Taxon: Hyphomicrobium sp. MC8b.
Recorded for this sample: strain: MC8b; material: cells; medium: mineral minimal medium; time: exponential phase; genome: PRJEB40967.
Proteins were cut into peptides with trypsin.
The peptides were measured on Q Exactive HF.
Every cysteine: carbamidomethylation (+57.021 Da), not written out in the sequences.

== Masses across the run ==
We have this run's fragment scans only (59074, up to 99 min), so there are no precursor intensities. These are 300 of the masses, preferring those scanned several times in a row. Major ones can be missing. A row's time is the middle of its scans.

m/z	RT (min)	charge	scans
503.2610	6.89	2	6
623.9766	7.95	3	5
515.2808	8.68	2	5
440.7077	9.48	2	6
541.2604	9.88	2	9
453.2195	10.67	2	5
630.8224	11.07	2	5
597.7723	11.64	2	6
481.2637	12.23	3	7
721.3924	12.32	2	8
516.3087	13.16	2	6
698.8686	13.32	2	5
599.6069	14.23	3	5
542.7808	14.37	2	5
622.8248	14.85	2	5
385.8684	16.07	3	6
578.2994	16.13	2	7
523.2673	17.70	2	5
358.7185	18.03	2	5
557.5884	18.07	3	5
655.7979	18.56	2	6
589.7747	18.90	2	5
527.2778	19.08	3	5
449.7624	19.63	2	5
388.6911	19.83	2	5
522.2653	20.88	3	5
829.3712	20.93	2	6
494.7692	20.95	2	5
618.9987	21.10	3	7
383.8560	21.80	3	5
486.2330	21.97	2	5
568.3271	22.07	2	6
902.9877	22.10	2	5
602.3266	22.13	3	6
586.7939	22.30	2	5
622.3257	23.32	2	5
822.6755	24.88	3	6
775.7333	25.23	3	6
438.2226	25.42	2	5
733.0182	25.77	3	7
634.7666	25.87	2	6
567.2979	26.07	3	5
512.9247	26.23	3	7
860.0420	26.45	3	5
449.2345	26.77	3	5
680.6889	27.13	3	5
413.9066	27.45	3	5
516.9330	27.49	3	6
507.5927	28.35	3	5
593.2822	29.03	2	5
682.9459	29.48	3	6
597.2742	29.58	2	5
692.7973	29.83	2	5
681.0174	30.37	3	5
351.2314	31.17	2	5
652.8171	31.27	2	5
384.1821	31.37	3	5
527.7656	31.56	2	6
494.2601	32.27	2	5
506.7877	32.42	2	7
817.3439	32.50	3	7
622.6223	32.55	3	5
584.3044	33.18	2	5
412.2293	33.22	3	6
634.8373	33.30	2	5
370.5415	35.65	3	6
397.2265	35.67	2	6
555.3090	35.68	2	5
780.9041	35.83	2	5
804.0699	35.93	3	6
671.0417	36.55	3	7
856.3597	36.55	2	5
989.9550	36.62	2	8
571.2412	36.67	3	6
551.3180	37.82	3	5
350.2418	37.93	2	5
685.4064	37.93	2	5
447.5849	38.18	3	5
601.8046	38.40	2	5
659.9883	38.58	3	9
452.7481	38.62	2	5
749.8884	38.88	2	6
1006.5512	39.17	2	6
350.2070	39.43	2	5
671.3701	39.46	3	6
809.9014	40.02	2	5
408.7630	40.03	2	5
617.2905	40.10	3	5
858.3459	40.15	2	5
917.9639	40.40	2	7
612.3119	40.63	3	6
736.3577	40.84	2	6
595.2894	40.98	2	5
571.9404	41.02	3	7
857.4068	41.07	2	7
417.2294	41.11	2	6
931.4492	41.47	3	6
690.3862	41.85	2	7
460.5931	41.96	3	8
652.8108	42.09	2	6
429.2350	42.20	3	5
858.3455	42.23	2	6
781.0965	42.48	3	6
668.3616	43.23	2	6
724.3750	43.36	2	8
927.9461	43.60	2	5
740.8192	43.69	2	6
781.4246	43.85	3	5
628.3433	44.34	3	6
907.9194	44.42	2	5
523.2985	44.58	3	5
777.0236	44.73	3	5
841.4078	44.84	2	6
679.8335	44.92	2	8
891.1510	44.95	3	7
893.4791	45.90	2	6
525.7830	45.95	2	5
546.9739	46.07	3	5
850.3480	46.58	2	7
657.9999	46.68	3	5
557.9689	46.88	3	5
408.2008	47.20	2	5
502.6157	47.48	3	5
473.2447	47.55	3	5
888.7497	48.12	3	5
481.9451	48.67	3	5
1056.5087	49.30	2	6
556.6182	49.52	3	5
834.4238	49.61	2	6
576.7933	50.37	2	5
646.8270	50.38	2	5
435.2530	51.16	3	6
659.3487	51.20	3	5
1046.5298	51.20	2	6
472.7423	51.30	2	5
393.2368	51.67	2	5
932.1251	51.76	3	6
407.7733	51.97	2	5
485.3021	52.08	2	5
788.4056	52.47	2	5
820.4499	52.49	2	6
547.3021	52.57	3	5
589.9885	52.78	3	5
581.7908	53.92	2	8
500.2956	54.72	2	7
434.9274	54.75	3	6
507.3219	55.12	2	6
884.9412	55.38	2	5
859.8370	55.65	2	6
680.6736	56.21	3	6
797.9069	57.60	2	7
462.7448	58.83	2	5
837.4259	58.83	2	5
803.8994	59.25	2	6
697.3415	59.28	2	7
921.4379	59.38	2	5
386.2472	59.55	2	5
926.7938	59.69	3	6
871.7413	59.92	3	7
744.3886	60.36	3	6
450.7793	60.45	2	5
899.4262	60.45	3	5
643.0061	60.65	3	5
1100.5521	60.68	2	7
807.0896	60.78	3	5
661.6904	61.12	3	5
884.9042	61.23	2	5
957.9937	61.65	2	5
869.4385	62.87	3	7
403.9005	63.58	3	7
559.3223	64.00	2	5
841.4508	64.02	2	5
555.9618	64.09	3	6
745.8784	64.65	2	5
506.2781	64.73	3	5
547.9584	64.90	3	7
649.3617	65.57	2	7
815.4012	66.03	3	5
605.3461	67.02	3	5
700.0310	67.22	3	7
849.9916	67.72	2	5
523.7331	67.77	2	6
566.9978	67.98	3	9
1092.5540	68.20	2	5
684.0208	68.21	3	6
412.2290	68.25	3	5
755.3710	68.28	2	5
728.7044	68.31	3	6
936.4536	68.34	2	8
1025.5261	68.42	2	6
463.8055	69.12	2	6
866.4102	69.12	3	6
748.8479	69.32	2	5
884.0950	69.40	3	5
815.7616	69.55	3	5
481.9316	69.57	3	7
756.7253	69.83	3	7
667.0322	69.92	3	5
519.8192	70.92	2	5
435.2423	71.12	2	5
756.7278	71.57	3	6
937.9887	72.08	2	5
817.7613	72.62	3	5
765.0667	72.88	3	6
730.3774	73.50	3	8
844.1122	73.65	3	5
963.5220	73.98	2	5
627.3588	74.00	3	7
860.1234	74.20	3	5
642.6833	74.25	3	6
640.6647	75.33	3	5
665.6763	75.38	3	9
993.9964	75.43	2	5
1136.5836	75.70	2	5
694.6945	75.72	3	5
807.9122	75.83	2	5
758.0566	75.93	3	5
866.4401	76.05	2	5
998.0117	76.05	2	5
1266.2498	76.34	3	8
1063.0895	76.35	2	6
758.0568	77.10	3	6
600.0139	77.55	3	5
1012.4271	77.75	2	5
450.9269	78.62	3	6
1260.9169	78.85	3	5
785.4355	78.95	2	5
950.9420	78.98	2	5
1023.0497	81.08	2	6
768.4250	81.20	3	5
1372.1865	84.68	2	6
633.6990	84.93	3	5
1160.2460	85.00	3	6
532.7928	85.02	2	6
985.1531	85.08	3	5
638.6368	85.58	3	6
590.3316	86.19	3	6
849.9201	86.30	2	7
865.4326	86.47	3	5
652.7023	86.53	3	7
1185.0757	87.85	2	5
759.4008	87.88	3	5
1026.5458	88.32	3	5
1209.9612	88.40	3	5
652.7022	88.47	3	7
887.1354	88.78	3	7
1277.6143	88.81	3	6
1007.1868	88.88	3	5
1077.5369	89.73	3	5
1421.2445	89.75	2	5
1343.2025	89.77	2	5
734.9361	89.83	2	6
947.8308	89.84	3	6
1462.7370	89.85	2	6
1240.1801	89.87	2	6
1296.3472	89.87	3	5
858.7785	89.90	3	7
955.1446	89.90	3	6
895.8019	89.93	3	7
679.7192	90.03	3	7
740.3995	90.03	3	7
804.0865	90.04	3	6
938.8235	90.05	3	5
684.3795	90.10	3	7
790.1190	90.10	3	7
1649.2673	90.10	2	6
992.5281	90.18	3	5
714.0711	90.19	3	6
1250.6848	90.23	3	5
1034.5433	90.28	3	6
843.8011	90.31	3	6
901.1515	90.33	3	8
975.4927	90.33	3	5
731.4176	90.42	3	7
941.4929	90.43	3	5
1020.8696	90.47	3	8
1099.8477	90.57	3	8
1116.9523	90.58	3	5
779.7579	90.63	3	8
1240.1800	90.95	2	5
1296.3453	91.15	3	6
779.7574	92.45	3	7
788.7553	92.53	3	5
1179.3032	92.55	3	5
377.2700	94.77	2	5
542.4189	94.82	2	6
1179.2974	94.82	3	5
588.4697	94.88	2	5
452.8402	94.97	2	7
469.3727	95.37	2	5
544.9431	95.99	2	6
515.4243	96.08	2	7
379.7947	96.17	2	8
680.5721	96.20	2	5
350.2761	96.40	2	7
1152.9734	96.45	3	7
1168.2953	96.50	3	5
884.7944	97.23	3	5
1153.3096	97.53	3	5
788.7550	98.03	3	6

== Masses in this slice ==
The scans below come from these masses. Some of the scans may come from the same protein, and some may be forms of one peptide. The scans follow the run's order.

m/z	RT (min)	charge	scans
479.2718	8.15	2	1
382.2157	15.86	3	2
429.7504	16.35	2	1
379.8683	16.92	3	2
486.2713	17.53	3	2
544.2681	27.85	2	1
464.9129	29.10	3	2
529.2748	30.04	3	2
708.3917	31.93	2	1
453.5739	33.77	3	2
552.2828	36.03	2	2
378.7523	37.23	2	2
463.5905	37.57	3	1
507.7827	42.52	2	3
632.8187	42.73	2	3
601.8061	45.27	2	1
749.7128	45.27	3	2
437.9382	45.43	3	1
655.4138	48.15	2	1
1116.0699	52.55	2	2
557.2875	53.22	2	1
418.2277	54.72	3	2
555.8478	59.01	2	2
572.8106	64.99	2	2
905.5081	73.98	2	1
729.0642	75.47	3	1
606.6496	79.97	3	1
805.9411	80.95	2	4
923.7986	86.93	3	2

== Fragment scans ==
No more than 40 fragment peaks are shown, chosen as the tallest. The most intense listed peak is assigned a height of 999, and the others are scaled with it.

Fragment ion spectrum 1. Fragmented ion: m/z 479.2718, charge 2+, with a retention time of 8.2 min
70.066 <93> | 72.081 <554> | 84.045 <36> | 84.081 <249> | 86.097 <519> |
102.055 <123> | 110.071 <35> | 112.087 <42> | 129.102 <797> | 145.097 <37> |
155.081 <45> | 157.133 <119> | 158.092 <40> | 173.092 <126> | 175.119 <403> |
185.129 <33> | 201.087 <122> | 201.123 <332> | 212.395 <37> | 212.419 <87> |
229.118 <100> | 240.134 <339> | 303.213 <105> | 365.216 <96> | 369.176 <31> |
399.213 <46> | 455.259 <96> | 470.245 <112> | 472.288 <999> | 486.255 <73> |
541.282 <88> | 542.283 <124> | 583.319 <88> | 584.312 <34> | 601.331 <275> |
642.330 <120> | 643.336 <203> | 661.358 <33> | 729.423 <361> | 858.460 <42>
Possible peptides:
- VEKEPTVR, secure
Peak labels:
| m/z | ion |
|---|---|
| 175.12 | y1 |
| 472.29 | y4 |
| 601.33 | y5 |
| 729.42 | y6 |
| 365.22 | y6++ |
| 858.46 | y7 |
| 229.12 | b2 |
| 486.26 | b4 |
| 158.09 | y1-NH3 |
| 455.26 | y4-NH3 |
| 201.12 | a2 |
| 70.07 | imm P |
| 72.08 | imm V |
| 84.05 | imm E-H2O |
| 84.08 | imm K-NH3 |
| 102.06 | imm E |
| 112.09 | imm R-NH3 |

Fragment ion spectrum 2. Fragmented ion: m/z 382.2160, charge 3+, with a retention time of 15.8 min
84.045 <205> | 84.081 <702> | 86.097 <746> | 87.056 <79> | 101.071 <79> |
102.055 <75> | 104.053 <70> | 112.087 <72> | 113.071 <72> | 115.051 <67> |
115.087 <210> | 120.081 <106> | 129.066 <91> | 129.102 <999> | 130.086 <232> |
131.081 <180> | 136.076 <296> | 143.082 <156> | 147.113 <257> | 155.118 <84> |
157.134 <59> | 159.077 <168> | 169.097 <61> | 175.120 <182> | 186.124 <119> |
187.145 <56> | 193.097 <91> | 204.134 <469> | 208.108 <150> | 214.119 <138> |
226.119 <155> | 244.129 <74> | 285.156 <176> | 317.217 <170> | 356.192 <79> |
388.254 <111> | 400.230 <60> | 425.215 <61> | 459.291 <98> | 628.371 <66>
Possible peptides:
- TGADKAAAAAIGK, secure
Peak labels:
| m/z | ion |
|---|---|
| 147.11 | y1 |
| 204.13 | y2 |
| 317.22 | y3 |
| 388.25 | y4 |
| 459.29 | y5 |
| 159.08 | b2 |
| 129.10 | y1-H2O |
| 130.09 | y1-NH3 |
| 186.12 | y2-H2O |
| 131.08 | a2 |
| 214.12 | AAA internal |
| 285.16 | AAAA internal |
| 84.08 | imm K-NH3 |
| 86.10 | imm L/I |

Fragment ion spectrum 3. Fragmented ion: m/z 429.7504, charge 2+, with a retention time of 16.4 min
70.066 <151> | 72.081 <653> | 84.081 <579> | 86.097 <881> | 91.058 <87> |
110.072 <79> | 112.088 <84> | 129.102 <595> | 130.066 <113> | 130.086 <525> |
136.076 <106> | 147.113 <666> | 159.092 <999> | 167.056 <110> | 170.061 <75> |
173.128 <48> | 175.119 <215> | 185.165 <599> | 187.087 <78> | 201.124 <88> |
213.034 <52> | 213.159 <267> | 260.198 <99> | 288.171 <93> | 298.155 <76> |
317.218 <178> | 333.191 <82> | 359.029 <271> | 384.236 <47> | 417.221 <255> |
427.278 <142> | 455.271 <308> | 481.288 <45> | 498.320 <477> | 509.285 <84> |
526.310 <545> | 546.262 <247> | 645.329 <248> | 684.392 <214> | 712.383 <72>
Possible peptides:
- RLNAAWK, probable
Peak labels:
| m/z | ion |
|---|---|
| 147.11 | y1 |
| 333.19 | y2 |
| 384.24 | b3 |
| 455.27 | b4 |
| 526.31 | b5 |
| 712.38 | b6 |
| 129.10 | y1-H2O |
| 130.09 | y1-NH3 |
| 509.29 | b5-NH3 |
| 427.28 | a4 |
| 684.39 | a6 |
| 84.08 | imm K-NH3 |
| 86.10 | imm L/I |
| 112.09 | imm R-NH3 |
| 159.09 | imm W |

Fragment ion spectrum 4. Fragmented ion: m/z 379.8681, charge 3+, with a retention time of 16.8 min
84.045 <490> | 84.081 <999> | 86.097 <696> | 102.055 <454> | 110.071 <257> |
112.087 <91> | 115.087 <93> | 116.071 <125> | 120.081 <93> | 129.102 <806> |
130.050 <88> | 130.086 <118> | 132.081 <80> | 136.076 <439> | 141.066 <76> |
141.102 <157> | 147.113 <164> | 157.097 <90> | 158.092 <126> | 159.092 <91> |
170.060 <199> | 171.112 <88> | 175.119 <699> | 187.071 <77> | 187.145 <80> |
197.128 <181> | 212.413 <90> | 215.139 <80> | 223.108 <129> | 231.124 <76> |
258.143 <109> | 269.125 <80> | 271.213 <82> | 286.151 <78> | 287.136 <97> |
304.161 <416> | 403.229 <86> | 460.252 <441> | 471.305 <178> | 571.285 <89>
Possible peptides:
- KISYGEGVER, probable
Peak labels:
| m/z | ion |
|---|---|
| 175.12 | y1 |
| 304.16 | y2 |
| 403.23 | y3 |
| 460.25 | y4 |
| 158.09 | y1-NH3 |
| 286.15 | y2-H2O |
| 287.14 | y2-NH3 |
| 571.29 | y5-H2O |
| 84.05 | imm E-H2O |
| 84.08 | imm K-NH3 |
| 86.10 | imm L/I |
| 102.06 | imm E |
| 112.09 | imm R-NH3 |
| 136.08 | imm Y |

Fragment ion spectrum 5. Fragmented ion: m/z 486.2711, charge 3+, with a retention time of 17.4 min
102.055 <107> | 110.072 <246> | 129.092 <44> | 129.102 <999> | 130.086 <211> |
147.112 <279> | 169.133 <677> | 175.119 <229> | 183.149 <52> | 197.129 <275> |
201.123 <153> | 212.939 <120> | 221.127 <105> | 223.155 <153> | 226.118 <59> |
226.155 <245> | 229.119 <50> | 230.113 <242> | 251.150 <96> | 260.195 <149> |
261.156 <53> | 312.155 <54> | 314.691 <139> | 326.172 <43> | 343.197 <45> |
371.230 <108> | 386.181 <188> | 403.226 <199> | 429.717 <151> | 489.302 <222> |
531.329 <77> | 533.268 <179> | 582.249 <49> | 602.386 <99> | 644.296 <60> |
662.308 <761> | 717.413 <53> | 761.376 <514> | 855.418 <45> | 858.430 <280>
Possible peptides:
- KPKGEAEDLTQIK, secure
Peak labels:
| m/z | ion |
|---|---|
| 147.11 | y1 |
| 260.20 | y2 |
| 489.30 | y4 |
| 602.39 | y5 |
| 717.41 | y6 |
| 226.16 | b2 |
| 855.42 | b8 |
| 129.10 | y1-H2O |
| 130.09 | y1-NH3 |
| 371.23 | y3-NH3 |
| 102.06 | imm E |

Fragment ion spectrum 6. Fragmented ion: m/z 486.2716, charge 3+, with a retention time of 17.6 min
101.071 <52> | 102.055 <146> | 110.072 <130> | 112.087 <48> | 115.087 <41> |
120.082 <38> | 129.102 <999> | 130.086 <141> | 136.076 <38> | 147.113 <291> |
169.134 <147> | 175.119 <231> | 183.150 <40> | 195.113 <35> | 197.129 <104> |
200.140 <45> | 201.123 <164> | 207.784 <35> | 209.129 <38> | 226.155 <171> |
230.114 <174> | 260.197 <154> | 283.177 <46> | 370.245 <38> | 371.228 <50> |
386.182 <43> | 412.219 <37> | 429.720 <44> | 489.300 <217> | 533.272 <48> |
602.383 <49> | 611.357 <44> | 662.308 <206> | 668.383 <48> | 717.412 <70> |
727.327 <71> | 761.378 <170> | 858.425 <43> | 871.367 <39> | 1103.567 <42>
The same precursor as scan 5 and at about the same time. Shared peaks include scan 5's b2, y1, y2, y4, y5 and y6.
Possible peptides:
- KPKGEAEDLTQIK, secure
Peak labels:
| m/z | ion |
|---|---|
| 147.11 | y1 |
| 260.20 | y2 |
| 489.30 | y4 |
| 602.38 | y5 |
| 717.41 | y6 |
| 1103.57 | y10 |
| 226.16 | b2 |
| 611.36 | b6 |
| 129.10 | y1-H2O |
| 130.09 | y1-NH3 |
| 370.25 | y3-H2O |
| 371.23 | y3-NH3 |
| 209.13 | b2-NH3 |
| 283.18 | PKG internal |
| 412.22 | PKGE internal |
| 101.07 | imm Q |
| 102.06 | imm E |

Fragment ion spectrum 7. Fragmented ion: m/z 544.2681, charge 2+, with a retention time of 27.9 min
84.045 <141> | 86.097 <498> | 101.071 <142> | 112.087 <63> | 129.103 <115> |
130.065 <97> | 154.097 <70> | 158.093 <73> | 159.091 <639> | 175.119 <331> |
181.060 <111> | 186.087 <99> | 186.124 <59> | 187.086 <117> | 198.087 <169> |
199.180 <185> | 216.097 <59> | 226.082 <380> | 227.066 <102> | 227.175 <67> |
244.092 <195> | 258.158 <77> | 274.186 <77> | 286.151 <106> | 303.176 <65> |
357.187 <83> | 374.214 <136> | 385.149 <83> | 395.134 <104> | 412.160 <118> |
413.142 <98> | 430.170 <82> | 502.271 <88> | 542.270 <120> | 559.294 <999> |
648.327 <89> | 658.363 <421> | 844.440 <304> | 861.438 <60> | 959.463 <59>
Possible peptides:
- QDWVGQAQR, secure
Peak labels:
| m/z | ion |
|---|---|
| 175.12 | y1 |
| 303.18 | y2 |
| 374.21 | y3 |
| 502.27 | y4 |
| 559.29 | y5 |
| 658.36 | y6 |
| 844.44 | y7 |
| 959.46 | y8 |
| 244.09 | b2 |
| 430.17 | b3 |
| 158.09 | y1-NH3 |
| 286.15 | y2-NH3 |
| 357.19 | y3-NH3 |
| 542.27 | y5-NH3 |
| 226.08 | b2-H2O |
| 227.07 | b2-NH3 |
| 412.16 | b3-H2O |
| 413.14 | b3-NH3 |
| 101.07 | a1 |
| 216.10 | a2 |
| 186.09 | GQ internal |
| 84.05 | imm Q-NH3 |
| 112.09 | imm R-NH3 |
| 159.09 | imm W |

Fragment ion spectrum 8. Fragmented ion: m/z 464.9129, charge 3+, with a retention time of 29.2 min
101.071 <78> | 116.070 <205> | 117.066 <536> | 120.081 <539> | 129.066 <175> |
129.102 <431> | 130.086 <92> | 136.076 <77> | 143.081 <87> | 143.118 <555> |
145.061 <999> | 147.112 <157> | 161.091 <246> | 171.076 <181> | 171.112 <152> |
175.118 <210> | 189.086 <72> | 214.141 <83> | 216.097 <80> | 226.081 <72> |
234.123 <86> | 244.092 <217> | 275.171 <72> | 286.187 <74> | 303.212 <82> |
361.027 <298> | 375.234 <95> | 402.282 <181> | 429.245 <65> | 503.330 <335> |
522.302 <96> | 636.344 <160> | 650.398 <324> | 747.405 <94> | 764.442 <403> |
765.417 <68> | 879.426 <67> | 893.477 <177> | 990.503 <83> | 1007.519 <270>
Possible peptides:
- SGAGINENFTVRK, uncertain
- SGAGLNENFTVRK, uncertain
Peak labels for the leading candidate:
| m/z | ion |
|---|---|
| 147.11 | y1 |
| 303.21 | y2 |
| 402.28 | y3 |
| 503.33 | y4 |
| 650.40 | y5 |
| 764.44 | y6 |
| 893.48 | y7 |
| 1007.52 | y8 |
| 145.06 | b2 |
| 216.10 | b3 |
| 129.10 | y1-H2O |
| 130.09 | y1-NH3 |
| 286.19 | y2-NH3 |
| 747.41 | y6-NH3 |
| 990.50 | y8-NH3 |
| 117.07 | a2 |
| 101.07 | GA-CO internal |
| 129.07 | GA internal |
| 143.12 | GI-CO internal |
| 171.11 | GI internal |
| 226.08 | NE-H2O internal |
| 244.09 | NE internal |
| 120.08 | imm F |

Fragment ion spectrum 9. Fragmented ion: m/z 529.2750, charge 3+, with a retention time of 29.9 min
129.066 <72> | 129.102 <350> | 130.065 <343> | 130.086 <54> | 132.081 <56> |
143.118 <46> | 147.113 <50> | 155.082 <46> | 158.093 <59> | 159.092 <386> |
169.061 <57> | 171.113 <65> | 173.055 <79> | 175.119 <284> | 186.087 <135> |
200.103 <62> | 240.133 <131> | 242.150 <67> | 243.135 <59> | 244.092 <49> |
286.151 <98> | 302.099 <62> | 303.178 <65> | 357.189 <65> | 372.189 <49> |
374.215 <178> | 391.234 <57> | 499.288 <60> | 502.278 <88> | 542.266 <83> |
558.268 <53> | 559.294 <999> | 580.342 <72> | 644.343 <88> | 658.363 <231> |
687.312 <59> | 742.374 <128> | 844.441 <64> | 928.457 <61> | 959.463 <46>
Relative to scan 7, this peptide measures about 498.28 Da heavier. Recurring here: that scan's y1, y2, y3, y4, y5, y6, y7 and y8. Shifted by that mass: that scan's b2 to 742.37 (b7 here), b3 to 928.46 (b8 here).
Possible peptides:
- GAIEKQDWVGQAQR, secure
Peak labels:
| m/z | ion |
|---|---|
| 175.12 | y1 |
| 303.18 | y2 |
| 374.22 | y3 |
| 502.28 | y4 |
| 559.29 | y5 |
| 658.36 | y6 |
| 844.44 | y7 |
| 959.46 | y8 |
| 129.07 | b2 |
| 242.15 | b3 |
| 499.29 | b5 |
| 742.37 | b7 |
| 928.46 | b8 |
| 158.09 | y1-NH3 |
| 286.15 | y2-NH3 |
| 357.19 | y3-NH3 |
| 542.27 | y5-NH3 |
| 186.09 | GQ internal |
| 200.10 | QA internal |
| 243.14 | IE internal |
| 244.09 | QD internal |
| 372.19 | KQD internal |
| 558.27 | KQDW internal |
| 159.09 | imm W |

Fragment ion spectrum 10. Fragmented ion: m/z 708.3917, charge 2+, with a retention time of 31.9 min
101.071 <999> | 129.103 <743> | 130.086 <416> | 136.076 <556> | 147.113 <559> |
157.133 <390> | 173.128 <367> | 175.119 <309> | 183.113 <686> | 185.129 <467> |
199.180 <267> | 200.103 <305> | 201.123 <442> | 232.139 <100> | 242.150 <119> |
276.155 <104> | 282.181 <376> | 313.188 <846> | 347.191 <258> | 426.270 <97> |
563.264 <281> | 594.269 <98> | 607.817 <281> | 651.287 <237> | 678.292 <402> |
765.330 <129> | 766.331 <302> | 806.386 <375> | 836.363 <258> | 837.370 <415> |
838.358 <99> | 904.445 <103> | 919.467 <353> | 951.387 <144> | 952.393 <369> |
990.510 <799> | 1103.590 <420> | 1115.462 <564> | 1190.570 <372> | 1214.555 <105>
Possible peptides:
- LAQLALKDTDAEK, secure
Peak labels:
| m/z | ion |
|---|---|
| 147.11 | y1 |
| 276.16 | y2 |
| 347.19 | y3 |
| 563.26 | y5 |
| 678.29 | y6 |
| 806.39 | y7 |
| 919.47 | y8 |
| 990.51 | y9 |
| 1103.59 | y10 |
| 185.13 | b2 |
| 313.19 | b3 |
| 426.27 | b4 |
| 129.10 | y1-H2O |
| 130.09 | y1-NH3 |
| 607.82 | y11-NH3++ |
| 157.13 | a2 |
| 200.10 | AQ internal |
| 242.15 | QL internal |
| 101.07 | imm Q |

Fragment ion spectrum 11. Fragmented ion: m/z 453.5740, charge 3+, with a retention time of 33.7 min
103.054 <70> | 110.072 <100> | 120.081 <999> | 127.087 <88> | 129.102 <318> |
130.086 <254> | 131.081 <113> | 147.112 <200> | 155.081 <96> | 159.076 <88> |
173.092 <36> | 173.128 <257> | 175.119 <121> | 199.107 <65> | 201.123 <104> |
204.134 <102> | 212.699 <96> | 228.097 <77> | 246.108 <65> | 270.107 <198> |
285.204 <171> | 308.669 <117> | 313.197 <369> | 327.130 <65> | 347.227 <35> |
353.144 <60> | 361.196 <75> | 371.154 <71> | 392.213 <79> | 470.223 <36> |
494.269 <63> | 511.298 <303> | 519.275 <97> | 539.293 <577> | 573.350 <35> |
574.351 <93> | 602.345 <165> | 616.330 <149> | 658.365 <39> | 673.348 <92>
Possible peptides:
- RGVPEFGPGDTVK, secure
Peak labels:
| m/z | ion |
|---|---|
| 147.11 | y1 |
| 347.23 | y3 |
| 519.28 | y5 |
| 616.33 | y6 |
| 308.67 | y6++ |
| 673.35 | y7 |
| 313.20 | b3 |
| 539.29 | b5 |
| 129.10 | y1-H2O |
| 130.09 | y1-NH3 |
| 285.20 | a3 |
| 511.30 | a5 |
| 127.09 | GP-CO internal |
| 155.08 | GP internal |
| 173.13 | TV-CO internal |
| 201.12 | TV internal |
| 270.11 | PGD internal |
| 327.13 | GPGD internal |
| 371.15 | PGDT internal |
| 470.22 | PGDTV internal |
| 120.08 | imm F |

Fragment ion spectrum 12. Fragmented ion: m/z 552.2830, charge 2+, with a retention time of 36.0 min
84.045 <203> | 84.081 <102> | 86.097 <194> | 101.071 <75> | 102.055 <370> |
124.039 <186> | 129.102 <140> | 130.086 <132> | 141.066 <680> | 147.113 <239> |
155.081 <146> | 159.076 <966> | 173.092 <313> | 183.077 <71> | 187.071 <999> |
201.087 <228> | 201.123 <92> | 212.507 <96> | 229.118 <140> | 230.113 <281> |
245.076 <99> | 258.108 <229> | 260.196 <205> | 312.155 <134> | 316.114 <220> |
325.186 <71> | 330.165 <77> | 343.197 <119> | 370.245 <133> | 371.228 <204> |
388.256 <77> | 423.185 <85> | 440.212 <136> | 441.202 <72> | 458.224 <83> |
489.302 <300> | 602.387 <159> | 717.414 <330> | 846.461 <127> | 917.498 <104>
Relative to scan 5, this peptide measures about 353.24 Da lighter. The peaks in common include that scan's y1, y2, y4, y5 and y6.
Possible peptides:
- GEAEDLTQIK, secure
Peak labels:
| m/z | ion |
|---|---|
| 147.11 | y1 |
| 260.20 | y2 |
| 388.26 | y3 |
| 489.30 | y4 |
| 602.39 | y5 |
| 717.41 | y6 |
| 846.46 | y7 |
| 917.50 | y8 |
| 187.07 | b2 |
| 258.11 | b3 |
| 129.10 | y1-H2O |
| 130.09 | y1-NH3 |
| 370.25 | y3-H2O |
| 371.23 | y3-NH3 |
| 159.08 | a2 |
| 230.11 | a3 |
| 173.09 | EA-CO internal |
| 183.08 | EA-H2O internal |
| 201.09 | EA internal |
| 201.12 | DL-CO internal |
| 229.12 | DL internal |
| 245.08 | ED internal |
| 312.16 | DLT-H2O internal |
| 316.11 | AED internal |
| 325.19 | LTQ-H2O internal |
| 330.17 | DLT internal |
| 343.20 | LTQ internal |
| 458.22 | DLTQ internal |
| 84.05 | imm E-H2O |
| 84.08 | imm K-NH3 |
| 86.10 | imm L/I |
| 101.07 | imm Q |
| 102.06 | imm E |

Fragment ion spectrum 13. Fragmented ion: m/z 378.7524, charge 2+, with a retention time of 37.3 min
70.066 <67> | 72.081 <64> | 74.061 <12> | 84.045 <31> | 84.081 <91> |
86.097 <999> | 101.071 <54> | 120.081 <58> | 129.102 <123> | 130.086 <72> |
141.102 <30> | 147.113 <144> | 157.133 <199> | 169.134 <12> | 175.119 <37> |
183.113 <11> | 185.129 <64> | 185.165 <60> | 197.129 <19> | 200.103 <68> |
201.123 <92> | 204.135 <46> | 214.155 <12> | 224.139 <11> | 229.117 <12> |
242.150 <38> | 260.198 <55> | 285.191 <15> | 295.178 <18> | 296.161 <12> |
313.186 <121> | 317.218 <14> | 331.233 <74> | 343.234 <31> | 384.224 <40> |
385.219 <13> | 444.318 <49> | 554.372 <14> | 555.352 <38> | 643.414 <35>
Against scan 10, the neutral mass is about 659.28 Da lighter. Shared peaks include that scan's b2, b3 and y1. Shifted by that mass: that scan's y9 to 331.23 (y3 here), y10 to 444.32 (y4 here).
Possible peptides:
- LAQLALK, secure
Peak labels:
| m/z | ion |
|---|---|
| 147.11 | y1 |
| 260.20 | y2 |
| 331.23 | y3 |
| 444.32 | y4 |
| 643.41 | y6 |
| 185.13 | b2 |
| 313.19 | b3 |
| 129.10 | y1-H2O |
| 130.09 | y1-NH3 |
| 555.35 | y5-NH3 |
| 295.18 | b3-H2O |
| 296.16 | b3-NH3 |
| 157.13 | a2 |
| 285.19 | a3 |
| 200.10 | AQ internal |
| 214.16 | QL-CO internal |
| 242.15 | QL internal |
| 384.22 | AQLA internal |
| 84.05 | imm Q-NH3 |
| 84.08 | imm K-NH3 |
| 86.10 | imm L/I |
| 101.07 | imm Q |

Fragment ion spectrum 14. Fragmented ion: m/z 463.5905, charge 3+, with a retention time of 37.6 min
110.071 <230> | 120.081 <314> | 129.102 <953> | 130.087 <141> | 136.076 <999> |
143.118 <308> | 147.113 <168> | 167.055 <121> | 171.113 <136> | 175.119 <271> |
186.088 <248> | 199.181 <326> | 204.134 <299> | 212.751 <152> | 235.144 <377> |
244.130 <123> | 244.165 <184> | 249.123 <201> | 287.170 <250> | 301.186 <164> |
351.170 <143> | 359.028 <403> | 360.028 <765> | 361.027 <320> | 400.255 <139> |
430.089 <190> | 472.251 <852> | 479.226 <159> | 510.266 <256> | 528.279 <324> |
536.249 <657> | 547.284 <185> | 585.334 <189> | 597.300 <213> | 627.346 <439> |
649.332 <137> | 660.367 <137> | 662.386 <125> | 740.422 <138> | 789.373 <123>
Possible peptides:
- GNDKLVILGGAM[Oxidation]GK, secure
Peak labels:
| m/z | ion |
|---|---|
| 147.11 | y1 |
| 204.13 | y2 |
| 351.17 | y3 |
| 479.23 | y5 |
| 536.25 | y6 |
| 649.33 | y7 |
| 528.28 | b5 |
| 627.35 | b6 |
| 740.42 | b7 |
| 129.10 | y1-H2O |
| 130.09 | y1-NH3 |
| 287.17 | y3-CH4SO |
| 472.25 | y6-CH4SO |
| 585.33 | y7-CH4SO |
| 510.27 | b5-H2O |
| 186.09 | GGA internal |

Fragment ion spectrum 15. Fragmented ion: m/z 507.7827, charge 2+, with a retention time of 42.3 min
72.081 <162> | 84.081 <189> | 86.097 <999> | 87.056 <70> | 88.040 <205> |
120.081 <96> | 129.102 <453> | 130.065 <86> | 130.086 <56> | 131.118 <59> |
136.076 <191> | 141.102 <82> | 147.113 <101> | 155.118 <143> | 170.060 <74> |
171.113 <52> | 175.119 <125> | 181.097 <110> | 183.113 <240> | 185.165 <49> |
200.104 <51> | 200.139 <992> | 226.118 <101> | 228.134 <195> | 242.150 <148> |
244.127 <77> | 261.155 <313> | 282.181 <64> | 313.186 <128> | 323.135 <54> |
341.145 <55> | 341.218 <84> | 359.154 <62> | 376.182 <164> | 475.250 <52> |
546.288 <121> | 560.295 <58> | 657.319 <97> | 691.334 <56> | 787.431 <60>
Possible peptides:
- NIIQELER, uncertain
Peak labels:
| m/z | ion |
|---|---|
| 175.12 | y1 |
| 546.29 | y4 |
| 787.43 | y6 |
| 228.13 | b2 |
| 341.22 | b3 |
| 657.32 | y5-NH3 |
| 87.06 | a1 |
| 200.14 | a2 |
| 242.15 | IQ internal |
| 86.10 | imm L/I |

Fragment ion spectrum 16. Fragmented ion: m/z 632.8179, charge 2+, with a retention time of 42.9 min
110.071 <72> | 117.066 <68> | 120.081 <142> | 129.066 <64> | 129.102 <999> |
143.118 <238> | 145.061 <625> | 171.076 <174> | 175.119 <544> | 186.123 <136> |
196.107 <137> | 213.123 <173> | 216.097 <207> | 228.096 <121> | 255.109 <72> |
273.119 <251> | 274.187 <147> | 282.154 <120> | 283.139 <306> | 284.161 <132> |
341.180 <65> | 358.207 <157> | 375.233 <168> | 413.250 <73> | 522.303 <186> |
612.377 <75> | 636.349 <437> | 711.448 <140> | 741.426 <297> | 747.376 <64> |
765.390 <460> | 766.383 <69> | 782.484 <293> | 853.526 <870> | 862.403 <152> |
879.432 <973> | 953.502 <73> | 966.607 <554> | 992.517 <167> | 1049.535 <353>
Possible peptides:
- SGAGINENFTVR, uncertain
- SGAGLNENFTVR, uncertain
Peak labels for the leading candidate:
| m/z | ion |
|---|---|
| 175.12 | y1 |
| 274.19 | y2 |
| 375.23 | y3 |
| 522.30 | y4 |
| 636.35 | y5 |
| 765.39 | y6 |
| 879.43 | y7 |
| 992.52 | y8 |
| 1049.54 | y9 |
| 145.06 | b2 |
| 216.10 | b3 |
| 273.12 | b4 |
| 358.21 | y3-NH3 |
| 747.38 | y6-H2O |
| 862.40 | y7-NH3 |
| 255.11 | b4-H2O |
| 117.07 | a2 |
| 129.07 | GA internal |
| 120.08 | imm F |

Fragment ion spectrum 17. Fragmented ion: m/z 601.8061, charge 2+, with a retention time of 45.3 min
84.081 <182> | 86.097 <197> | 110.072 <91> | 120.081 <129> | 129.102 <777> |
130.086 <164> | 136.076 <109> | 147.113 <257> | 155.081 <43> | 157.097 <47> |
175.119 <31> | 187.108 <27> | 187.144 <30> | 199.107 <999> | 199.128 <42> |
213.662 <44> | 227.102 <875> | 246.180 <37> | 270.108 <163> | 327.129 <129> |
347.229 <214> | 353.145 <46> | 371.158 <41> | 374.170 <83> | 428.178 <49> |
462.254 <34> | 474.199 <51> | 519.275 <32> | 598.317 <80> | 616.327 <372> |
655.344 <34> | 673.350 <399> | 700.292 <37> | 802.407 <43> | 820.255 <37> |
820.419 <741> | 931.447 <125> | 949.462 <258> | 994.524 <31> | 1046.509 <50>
Relative to scan 11, the neutral mass is about 156.10 Da lighter. Shared peaks include scan 11's y1, y3, y5, y6 and y7. Moved by the same mass: scan 11's b3 to 157.10 (b2 here).
Possible peptides:
- GVPEFGPGDTVK, secure
Peak labels:
| m/z | ion |
|---|---|
| 147.11 | y1 |
| 246.18 | y2 |
| 347.23 | y3 |
| 462.25 | y4 |
| 519.28 | y5 |
| 616.33 | y6 |
| 673.35 | y7 |
| 820.42 | y8 |
| 949.46 | y9 |
| 1046.51 | y10 |
| 157.10 | b2 |
| 130.09 | y1-NH3 |
| 598.32 | y6-H2O |
| 655.34 | y7-H2O |
| 802.41 | y8-H2O |
| 931.45 | y9-H2O |
| 129.10 | a2 |
| 155.08 | GP internal |
| 199.11 | PE-CO internal |
| 227.10 | PE internal |
| 270.11 | PGD internal |
| 327.13 | GPGD internal |
| 371.16 | PGDT internal |
| 374.17 | PEF internal |
| 84.08 | imm K-NH3 |
| 120.08 | imm F |

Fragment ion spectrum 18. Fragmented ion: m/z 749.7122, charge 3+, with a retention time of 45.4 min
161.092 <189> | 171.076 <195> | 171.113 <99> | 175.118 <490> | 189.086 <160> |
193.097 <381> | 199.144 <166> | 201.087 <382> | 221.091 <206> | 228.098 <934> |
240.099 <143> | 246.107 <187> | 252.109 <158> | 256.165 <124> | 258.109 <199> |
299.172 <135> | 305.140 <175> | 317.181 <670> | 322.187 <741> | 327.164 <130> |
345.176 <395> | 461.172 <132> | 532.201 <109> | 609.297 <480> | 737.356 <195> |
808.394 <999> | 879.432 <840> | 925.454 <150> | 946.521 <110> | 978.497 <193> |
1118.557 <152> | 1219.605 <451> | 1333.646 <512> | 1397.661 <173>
Possible peptides:
- STGVVVVAHNTGM[Oxidation]VAAQSAEFR, secure
Peak labels:
| m/z | ion |
|---|---|
| 175.12 | y1 |
| 322.19 | y2 |
| 609.30 | y5 |
| 737.36 | y6 |
| 808.39 | y7 |
| 879.43 | y8 |
| 978.50 | y9 |
| 189.09 | b2 |
| 246.11 | b3 |
| 345.18 | b4 |
| 1118.56 | y11-CH4SO |
| 1219.61 | y12-CH4SO |
| 1333.65 | y13-CH4SO |
| 171.08 | b2-H2O |
| 228.10 | b3-H2O |
| 327.16 | b4-H2O |
| 161.09 | a2 |
| 317.18 | a4 |
| 171.11 | VA internal |
| 199.14 | VV internal |
| 201.09 | AE internal |
| 252.11 | HN internal |
| 256.17 | GVV internal |

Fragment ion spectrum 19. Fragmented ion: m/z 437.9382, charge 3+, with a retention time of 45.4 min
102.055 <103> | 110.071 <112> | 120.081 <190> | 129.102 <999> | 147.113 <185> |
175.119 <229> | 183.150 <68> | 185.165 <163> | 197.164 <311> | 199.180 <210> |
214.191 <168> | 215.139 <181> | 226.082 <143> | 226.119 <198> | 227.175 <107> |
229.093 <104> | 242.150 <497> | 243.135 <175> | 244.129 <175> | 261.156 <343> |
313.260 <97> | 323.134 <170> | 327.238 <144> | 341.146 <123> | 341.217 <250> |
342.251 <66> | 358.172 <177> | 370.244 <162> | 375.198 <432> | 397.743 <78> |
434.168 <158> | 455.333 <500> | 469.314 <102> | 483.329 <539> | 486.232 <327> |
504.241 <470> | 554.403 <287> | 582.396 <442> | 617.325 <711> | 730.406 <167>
Possible peptides: no reliable match

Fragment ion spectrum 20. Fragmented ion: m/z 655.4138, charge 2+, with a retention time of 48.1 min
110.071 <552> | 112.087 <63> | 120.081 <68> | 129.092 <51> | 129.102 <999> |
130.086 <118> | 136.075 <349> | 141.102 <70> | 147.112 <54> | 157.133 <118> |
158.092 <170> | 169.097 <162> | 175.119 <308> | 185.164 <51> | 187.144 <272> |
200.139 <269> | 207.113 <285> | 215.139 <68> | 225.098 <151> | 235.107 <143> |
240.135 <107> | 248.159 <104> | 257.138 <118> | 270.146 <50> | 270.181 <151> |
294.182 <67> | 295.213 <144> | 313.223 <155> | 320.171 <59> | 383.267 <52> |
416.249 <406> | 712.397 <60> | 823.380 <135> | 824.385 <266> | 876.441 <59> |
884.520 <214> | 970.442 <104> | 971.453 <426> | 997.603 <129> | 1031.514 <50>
Possible peptides:
- AKIIGLLNAPATK, uncertain
- AKLIGLLNAPATK, uncertain
Peak labels for the leading candidate:
| m/z | ion |
|---|---|
| 147.11 | y1 |
| 248.16 | y2 |
| 416.25 | y4 |
| 884.52 | y9 |
| 997.60 | y10 |
| 200.14 | b2 |
| 313.22 | b3 |
| 129.10 | y1-H2O |
| 130.09 | y1-NH3 |
| 295.21 | b3-H2O |
| 240.14 | APA internal |
| 270.15 | PAT internal |

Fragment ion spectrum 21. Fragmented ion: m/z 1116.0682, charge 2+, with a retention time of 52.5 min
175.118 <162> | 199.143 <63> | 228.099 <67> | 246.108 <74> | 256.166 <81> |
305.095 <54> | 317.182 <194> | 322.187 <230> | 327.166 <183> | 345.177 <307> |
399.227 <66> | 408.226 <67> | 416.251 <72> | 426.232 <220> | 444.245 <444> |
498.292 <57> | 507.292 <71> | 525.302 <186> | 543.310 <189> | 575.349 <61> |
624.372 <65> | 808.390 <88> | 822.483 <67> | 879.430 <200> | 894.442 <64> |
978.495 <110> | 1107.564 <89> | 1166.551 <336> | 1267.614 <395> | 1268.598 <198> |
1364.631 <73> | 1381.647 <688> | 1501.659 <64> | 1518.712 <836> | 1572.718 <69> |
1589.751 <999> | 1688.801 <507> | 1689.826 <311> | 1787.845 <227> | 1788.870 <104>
Against scan 18, this peptide measures about 15.99 Da lighter. Recurring here: scan 18's b3, b4, y1, y2, y7, y8 and y9.
Possible peptides:
- STGVVVVAHNTGMVAAQSAEFR, secure
Peak labels:
| m/z | ion |
|---|---|
| 175.12 | y1 |
| 322.19 | y2 |
| 808.39 | y7 |
| 879.43 | y8 |
| 978.50 | y9 |
| 1166.55 | y11 |
| 1267.61 | y12 |
| 1381.65 | y13 |
| 1518.71 | y14 |
| 1589.75 | y15 |
| 1688.80 | y16 |
| 894.44 | y17++ |
| 246.11 | b3 |
| 345.18 | b4 |
| 444.25 | b5 |
| 543.31 | b6 |
| 1364.63 | y13-NH3 |
| 1501.66 | y14-NH3 |
| 1572.72 | y15-NH3 |
| 228.10 | b3-H2O |
| 327.17 | b4-H2O |
| 426.23 | b5-H2O |
| 525.30 | b6-H2O |
| 624.37 | b7-H2O |
| 317.18 | a4 |
| 416.25 | a5 |
| 1107.56 | parent-NH3++ |
| 199.14 | VV internal |
| 256.17 | GVV internal |

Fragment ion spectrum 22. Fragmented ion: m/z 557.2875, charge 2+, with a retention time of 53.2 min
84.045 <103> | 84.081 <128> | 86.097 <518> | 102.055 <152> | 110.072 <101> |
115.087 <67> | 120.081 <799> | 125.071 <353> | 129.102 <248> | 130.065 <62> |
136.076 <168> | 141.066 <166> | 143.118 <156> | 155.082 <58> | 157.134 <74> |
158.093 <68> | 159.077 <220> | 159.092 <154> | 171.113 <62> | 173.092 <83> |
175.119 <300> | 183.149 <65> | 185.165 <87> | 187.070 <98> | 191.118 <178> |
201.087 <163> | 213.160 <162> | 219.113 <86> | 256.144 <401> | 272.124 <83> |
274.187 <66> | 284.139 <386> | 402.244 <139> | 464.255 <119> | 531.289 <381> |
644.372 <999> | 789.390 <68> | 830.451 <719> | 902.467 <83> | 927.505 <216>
Possible peptides:
- GEPWLEQVR, secure
Peak labels:
| m/z | ion |
|---|---|
| 175.12 | y1 |
| 274.19 | y2 |
| 402.24 | y3 |
| 531.29 | y4 |
| 644.37 | y5 |
| 830.45 | y6 |
| 927.51 | y7 |
| 464.26 | y7++ |
| 187.07 | b2 |
| 158.09 | y1-NH3 |
| 159.08 | a2 |
| 256.14 | PW-CO internal |
| 284.14 | PW internal |
| 84.05 | imm E-H2O |
| 86.10 | imm L/I |
| 102.06 | imm E |
| 159.09 | imm W |

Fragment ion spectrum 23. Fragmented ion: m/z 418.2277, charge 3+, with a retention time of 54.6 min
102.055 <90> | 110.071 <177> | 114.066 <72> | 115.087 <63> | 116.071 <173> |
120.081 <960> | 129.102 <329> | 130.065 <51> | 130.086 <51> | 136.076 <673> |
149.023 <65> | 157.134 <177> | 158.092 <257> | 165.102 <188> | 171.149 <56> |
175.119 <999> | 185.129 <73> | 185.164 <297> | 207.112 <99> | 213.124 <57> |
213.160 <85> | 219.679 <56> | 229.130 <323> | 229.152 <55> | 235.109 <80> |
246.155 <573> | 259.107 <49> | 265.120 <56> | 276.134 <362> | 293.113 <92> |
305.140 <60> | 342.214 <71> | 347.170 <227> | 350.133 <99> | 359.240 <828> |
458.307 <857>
Possible peptides:
- FQAYEGVVIAR, secure
Peak labels:
| m/z | ion |
|---|---|
| 175.12 | y1 |
| 246.16 | y2 |
| 359.24 | y3 |
| 458.31 | y4 |
| 276.13 | b2 |
| 347.17 | b3 |
| 158.09 | y1-NH3 |
| 229.13 | y2-NH3 |
| 342.21 | y3-NH3 |
| 259.11 | b2-NH3 |
| 157.13 | IA-CO internal |
| 185.13 | IA internal |
| 185.16 | VI-CO internal |
| 207.11 | AY-CO internal |
| 213.16 | VI internal |
| 235.11 | AY internal |
| 293.11 | YE internal |
| 350.13 | YEG internal |
| 102.06 | imm E |
| 120.08 | imm F |
| 136.08 | imm Y |

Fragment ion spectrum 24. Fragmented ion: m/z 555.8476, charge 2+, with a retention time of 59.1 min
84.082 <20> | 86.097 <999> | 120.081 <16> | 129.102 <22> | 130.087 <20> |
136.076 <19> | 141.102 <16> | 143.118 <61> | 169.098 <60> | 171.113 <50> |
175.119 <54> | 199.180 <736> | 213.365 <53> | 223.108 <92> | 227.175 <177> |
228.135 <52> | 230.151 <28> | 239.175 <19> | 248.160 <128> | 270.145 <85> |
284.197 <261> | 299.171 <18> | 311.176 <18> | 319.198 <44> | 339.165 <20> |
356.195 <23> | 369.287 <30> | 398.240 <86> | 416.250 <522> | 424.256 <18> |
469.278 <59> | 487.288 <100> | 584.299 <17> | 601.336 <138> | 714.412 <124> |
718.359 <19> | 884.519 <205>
Possible peptides:
- IIGLLNAPATK, uncertain
- LIGLLNAPATK, uncertain
Peak labels for the leading candidate:
| m/z | ion |
|---|---|
| 248.16 | y2 |
| 319.20 | y3 |
| 416.25 | y4 |
| 487.29 | y5 |
| 601.34 | y6 |
| 714.41 | y7 |
| 884.52 | y9 |
| 227.18 | b2 |
| 284.20 | b3 |
| 129.10 | y1-H2O |
| 130.09 | y1-NH3 |
| 230.15 | y2-H2O |
| 398.24 | y4-H2O |
| 469.28 | y5-H2O |
| 584.30 | y6-NH3 |
| 199.18 | a2 |
| 141.10 | AP-CO internal |
| 143.12 | IG-CO internal |
| 169.10 | AP internal |
| 171.11 | IG internal |
| 228.14 | LN internal |
| 270.15 | PAT internal |
| 299.17 | LNA internal |
| 84.08 | imm K-NH3 |
| 86.10 | imm L/I |

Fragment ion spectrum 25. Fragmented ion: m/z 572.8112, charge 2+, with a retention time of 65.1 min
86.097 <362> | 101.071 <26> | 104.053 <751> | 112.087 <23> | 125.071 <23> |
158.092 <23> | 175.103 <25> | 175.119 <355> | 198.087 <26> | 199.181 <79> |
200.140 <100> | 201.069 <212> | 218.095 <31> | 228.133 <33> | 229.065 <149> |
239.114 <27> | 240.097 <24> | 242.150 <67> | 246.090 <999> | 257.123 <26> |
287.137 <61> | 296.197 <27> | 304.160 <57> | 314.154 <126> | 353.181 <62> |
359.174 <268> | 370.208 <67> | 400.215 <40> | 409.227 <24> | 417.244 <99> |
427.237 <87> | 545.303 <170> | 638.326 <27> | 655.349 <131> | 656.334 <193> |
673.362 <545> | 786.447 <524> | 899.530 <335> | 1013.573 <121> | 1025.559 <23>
Possible peptides:
- MNIIQQLER, secure
Peak labels:
| m/z | ion |
|---|---|
| 175.12 | y1 |
| 304.16 | y2 |
| 417.24 | y3 |
| 545.30 | y4 |
| 673.36 | y5 |
| 786.45 | y6 |
| 899.53 | y7 |
| 1013.57 | y8 |
| 246.09 | b2 |
| 359.17 | b3 |
| 158.09 | y1-NH3 |
| 287.14 | y2-NH3 |
| 400.22 | y3-NH3 |
| 655.35 | y5-H2O |
| 656.33 | y5-NH3 |
| 229.07 | b2-NH3 |
| 218.10 | a2 |
| 200.14 | NI-CO internal |
| 228.13 | NI internal |
| 242.15 | IQ internal |
| 257.12 | QQ internal |
| 370.21 | IQQ internal |
| 86.10 | imm L/I |
| 101.07 | imm Q |
| 104.05 | imm M |
| 112.09 | imm R-NH3 |

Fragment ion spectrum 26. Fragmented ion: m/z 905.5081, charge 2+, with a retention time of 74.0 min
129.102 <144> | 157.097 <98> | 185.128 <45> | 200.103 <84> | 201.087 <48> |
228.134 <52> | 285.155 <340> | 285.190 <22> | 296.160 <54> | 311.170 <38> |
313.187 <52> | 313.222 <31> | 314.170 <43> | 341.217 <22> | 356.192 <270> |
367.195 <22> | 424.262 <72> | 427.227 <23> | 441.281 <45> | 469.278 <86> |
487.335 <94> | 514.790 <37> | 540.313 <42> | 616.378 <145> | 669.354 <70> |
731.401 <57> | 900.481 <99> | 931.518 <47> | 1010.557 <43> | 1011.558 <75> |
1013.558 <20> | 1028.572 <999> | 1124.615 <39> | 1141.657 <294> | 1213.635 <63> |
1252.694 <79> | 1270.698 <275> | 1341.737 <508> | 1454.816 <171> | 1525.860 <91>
Possible peptides: no reliable match

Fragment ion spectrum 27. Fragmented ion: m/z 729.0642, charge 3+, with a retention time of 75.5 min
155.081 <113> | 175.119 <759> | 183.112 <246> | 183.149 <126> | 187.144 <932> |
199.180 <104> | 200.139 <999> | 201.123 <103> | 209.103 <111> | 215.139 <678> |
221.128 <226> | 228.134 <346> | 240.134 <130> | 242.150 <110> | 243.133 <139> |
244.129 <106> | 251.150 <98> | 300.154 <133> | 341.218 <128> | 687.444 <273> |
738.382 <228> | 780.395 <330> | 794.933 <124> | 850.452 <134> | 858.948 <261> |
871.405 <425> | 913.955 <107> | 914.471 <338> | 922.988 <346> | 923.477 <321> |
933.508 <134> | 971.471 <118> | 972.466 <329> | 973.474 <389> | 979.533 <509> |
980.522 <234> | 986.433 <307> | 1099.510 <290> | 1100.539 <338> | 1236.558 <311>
Possible peptides: unidentified

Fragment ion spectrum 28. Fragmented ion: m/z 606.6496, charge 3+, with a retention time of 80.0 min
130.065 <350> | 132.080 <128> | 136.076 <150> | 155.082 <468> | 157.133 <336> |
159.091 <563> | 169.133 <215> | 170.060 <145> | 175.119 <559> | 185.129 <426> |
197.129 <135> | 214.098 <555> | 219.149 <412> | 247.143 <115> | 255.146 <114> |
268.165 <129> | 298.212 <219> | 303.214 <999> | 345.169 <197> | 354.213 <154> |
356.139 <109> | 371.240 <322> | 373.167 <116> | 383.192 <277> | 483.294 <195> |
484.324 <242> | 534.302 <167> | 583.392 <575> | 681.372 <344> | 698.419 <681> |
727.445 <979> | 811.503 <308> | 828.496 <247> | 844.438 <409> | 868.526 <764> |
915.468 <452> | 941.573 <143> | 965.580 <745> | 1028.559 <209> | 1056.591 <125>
Possible peptides:
- WWFGGGADLTPVLDKR, probable
Peak labels:
| m/z | ion |
|---|---|
| 175.12 | y1 |
| 303.21 | y2 |
| 727.45 | y6 |
| 828.50 | y7 |
| 941.57 | y8 |
| 1056.59 | y9 |
| 373.17 | b2 |
| 345.17 | a2 |
| 159.09 | imm W |

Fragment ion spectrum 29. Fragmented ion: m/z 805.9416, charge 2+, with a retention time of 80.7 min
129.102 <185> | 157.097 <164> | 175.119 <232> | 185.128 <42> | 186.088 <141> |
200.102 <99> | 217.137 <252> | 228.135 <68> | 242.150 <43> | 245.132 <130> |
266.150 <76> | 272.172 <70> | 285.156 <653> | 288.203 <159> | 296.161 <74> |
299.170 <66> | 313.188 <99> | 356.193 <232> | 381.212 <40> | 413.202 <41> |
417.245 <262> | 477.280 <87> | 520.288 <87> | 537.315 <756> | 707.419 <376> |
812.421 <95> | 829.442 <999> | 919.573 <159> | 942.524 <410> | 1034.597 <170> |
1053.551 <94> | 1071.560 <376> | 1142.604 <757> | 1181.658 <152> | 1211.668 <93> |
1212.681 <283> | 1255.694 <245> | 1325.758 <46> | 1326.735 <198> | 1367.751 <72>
Possible peptides: unknown

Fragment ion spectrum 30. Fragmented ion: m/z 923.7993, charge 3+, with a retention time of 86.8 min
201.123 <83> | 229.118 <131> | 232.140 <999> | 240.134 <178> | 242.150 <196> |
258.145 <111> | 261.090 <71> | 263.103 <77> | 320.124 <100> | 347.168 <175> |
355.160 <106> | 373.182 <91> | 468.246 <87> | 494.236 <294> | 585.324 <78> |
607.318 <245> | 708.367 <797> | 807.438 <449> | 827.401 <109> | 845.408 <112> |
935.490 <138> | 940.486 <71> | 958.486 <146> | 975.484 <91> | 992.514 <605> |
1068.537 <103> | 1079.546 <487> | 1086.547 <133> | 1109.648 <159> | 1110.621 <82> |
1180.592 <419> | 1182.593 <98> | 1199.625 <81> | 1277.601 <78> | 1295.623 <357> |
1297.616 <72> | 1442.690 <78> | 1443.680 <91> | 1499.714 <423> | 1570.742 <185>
Possible peptides:
- EKDIVEMLQLAGFDTSGQVTLFDGR, secure
Peak labels:
| m/z | ion |
|---|---|
| 232.14 | y2 |
| 347.17 | y3 |
| 494.24 | y4 |
| 607.32 | y5 |
| 708.37 | y6 |
| 807.44 | y7 |
| 935.49 | y8 |
| 468.25 | y8++ |
| 992.51 | y9 |
| 1079.55 | y10 |
| 1180.59 | y11 |
| 1295.62 | y12 |
| 1442.69 | y13 |
| 1499.71 | y14 |
| 1570.74 | y15 |
| 258.15 | b2 |
| 585.32 | b5 |
| 845.41 | b7 |
| 958.49 | b8 |
| 1086.55 | b9 |
| 1199.63 | b10 |
| 975.48 | y9-NH3 |
| 1277.60 | y12-H2O |
| 240.13 | b2-H2O |
| 355.16 | b3-H2O |
| 827.40 | b7-H2O |
| 940.49 | b8-H2O |
| 1068.54 | b9-H2O |
| 1182.59 | b10-NH3 |
| 201.12 | VT internal |
| 229.12 | DI internal |
| 242.15 | LQ internal |
| 261.09 | EM internal |
| 263.10 | FD internal |
| 320.12 | GFD internal |

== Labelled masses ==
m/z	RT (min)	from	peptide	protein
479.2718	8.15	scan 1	VEKEPTVR	a variant or close relative of rplS
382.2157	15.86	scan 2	TGADKAAAAAIGK	rplR
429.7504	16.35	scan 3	RLNAAWK	rplS
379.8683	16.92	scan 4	KISYGEGVER	rplS
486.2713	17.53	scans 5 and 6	KPKGEAEDLTQIK	rplS
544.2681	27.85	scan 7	QDWVGQAQR	rplS
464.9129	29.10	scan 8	SGAGINENFTVRK (I or L uncertain)	rplS
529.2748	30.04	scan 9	GAIEKQDWVGQAQR	rplS
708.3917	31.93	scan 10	LAQLALKDTDAEK	rplJ
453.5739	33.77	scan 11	RGVPEFGPGDTVK	rplS
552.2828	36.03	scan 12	GEAEDLTQIK	rplS
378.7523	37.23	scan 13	LAQLALK	rplJ
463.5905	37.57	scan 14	GNDKLVILGGAM[Oxidation]GK	rplJ
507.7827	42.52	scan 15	NIIQELER (only a guess)	rplS (or a close relative), if the peptide is right
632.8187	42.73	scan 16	SGAGINENFTVR (I or L uncertain)	rplS
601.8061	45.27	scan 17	GVPEFGPGDTVK	rplS
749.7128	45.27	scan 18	STGVVVVAHNTGM[Oxidation]VAAQSAEFR	rplJ
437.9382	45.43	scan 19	no label	-
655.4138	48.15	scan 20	AKIIGLLNAPATK (I or L uncertain)	rplJ
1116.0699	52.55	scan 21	STGVVVVAHNTGMVAAQSAEFR	rplJ
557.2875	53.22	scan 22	GEPWLEQVR	-
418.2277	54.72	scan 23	FQAYEGVVIAR	rplS
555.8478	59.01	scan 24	IIGLLNAPATK (I or L uncertain)	rplJ
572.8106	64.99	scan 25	MNIIQQLER	rplS
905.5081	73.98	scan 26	no label	-
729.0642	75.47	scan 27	no label	-
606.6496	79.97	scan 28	WWFGGGADLTPVLDKR	-
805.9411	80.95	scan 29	no label	-
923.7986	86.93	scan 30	EKDIVEMLQLAGFDTSGQVTLFDGR	-

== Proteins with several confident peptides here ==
- Scans 1, 3, 4, 5, 6, 7, 8, 9, 11, 12, 16, 17, 23 and 25: 13 peptides of Large ribosomal subunit protein bL19 (rplS, A0A1I7NT53, Hyphomicrobium facile) or of its close relatives. Scan 15 may belong here too.
- Scans 10, 13, 14, 18, 20, 21 and 24: 6 peptides of Large ribosomal subunit protein uL10 (rplJ, A0A1I7NCZ9, Hyphomicrobium facile). These scans cover residues 19-40, 57-69, 99-112 and 134-146 of its 173 residues.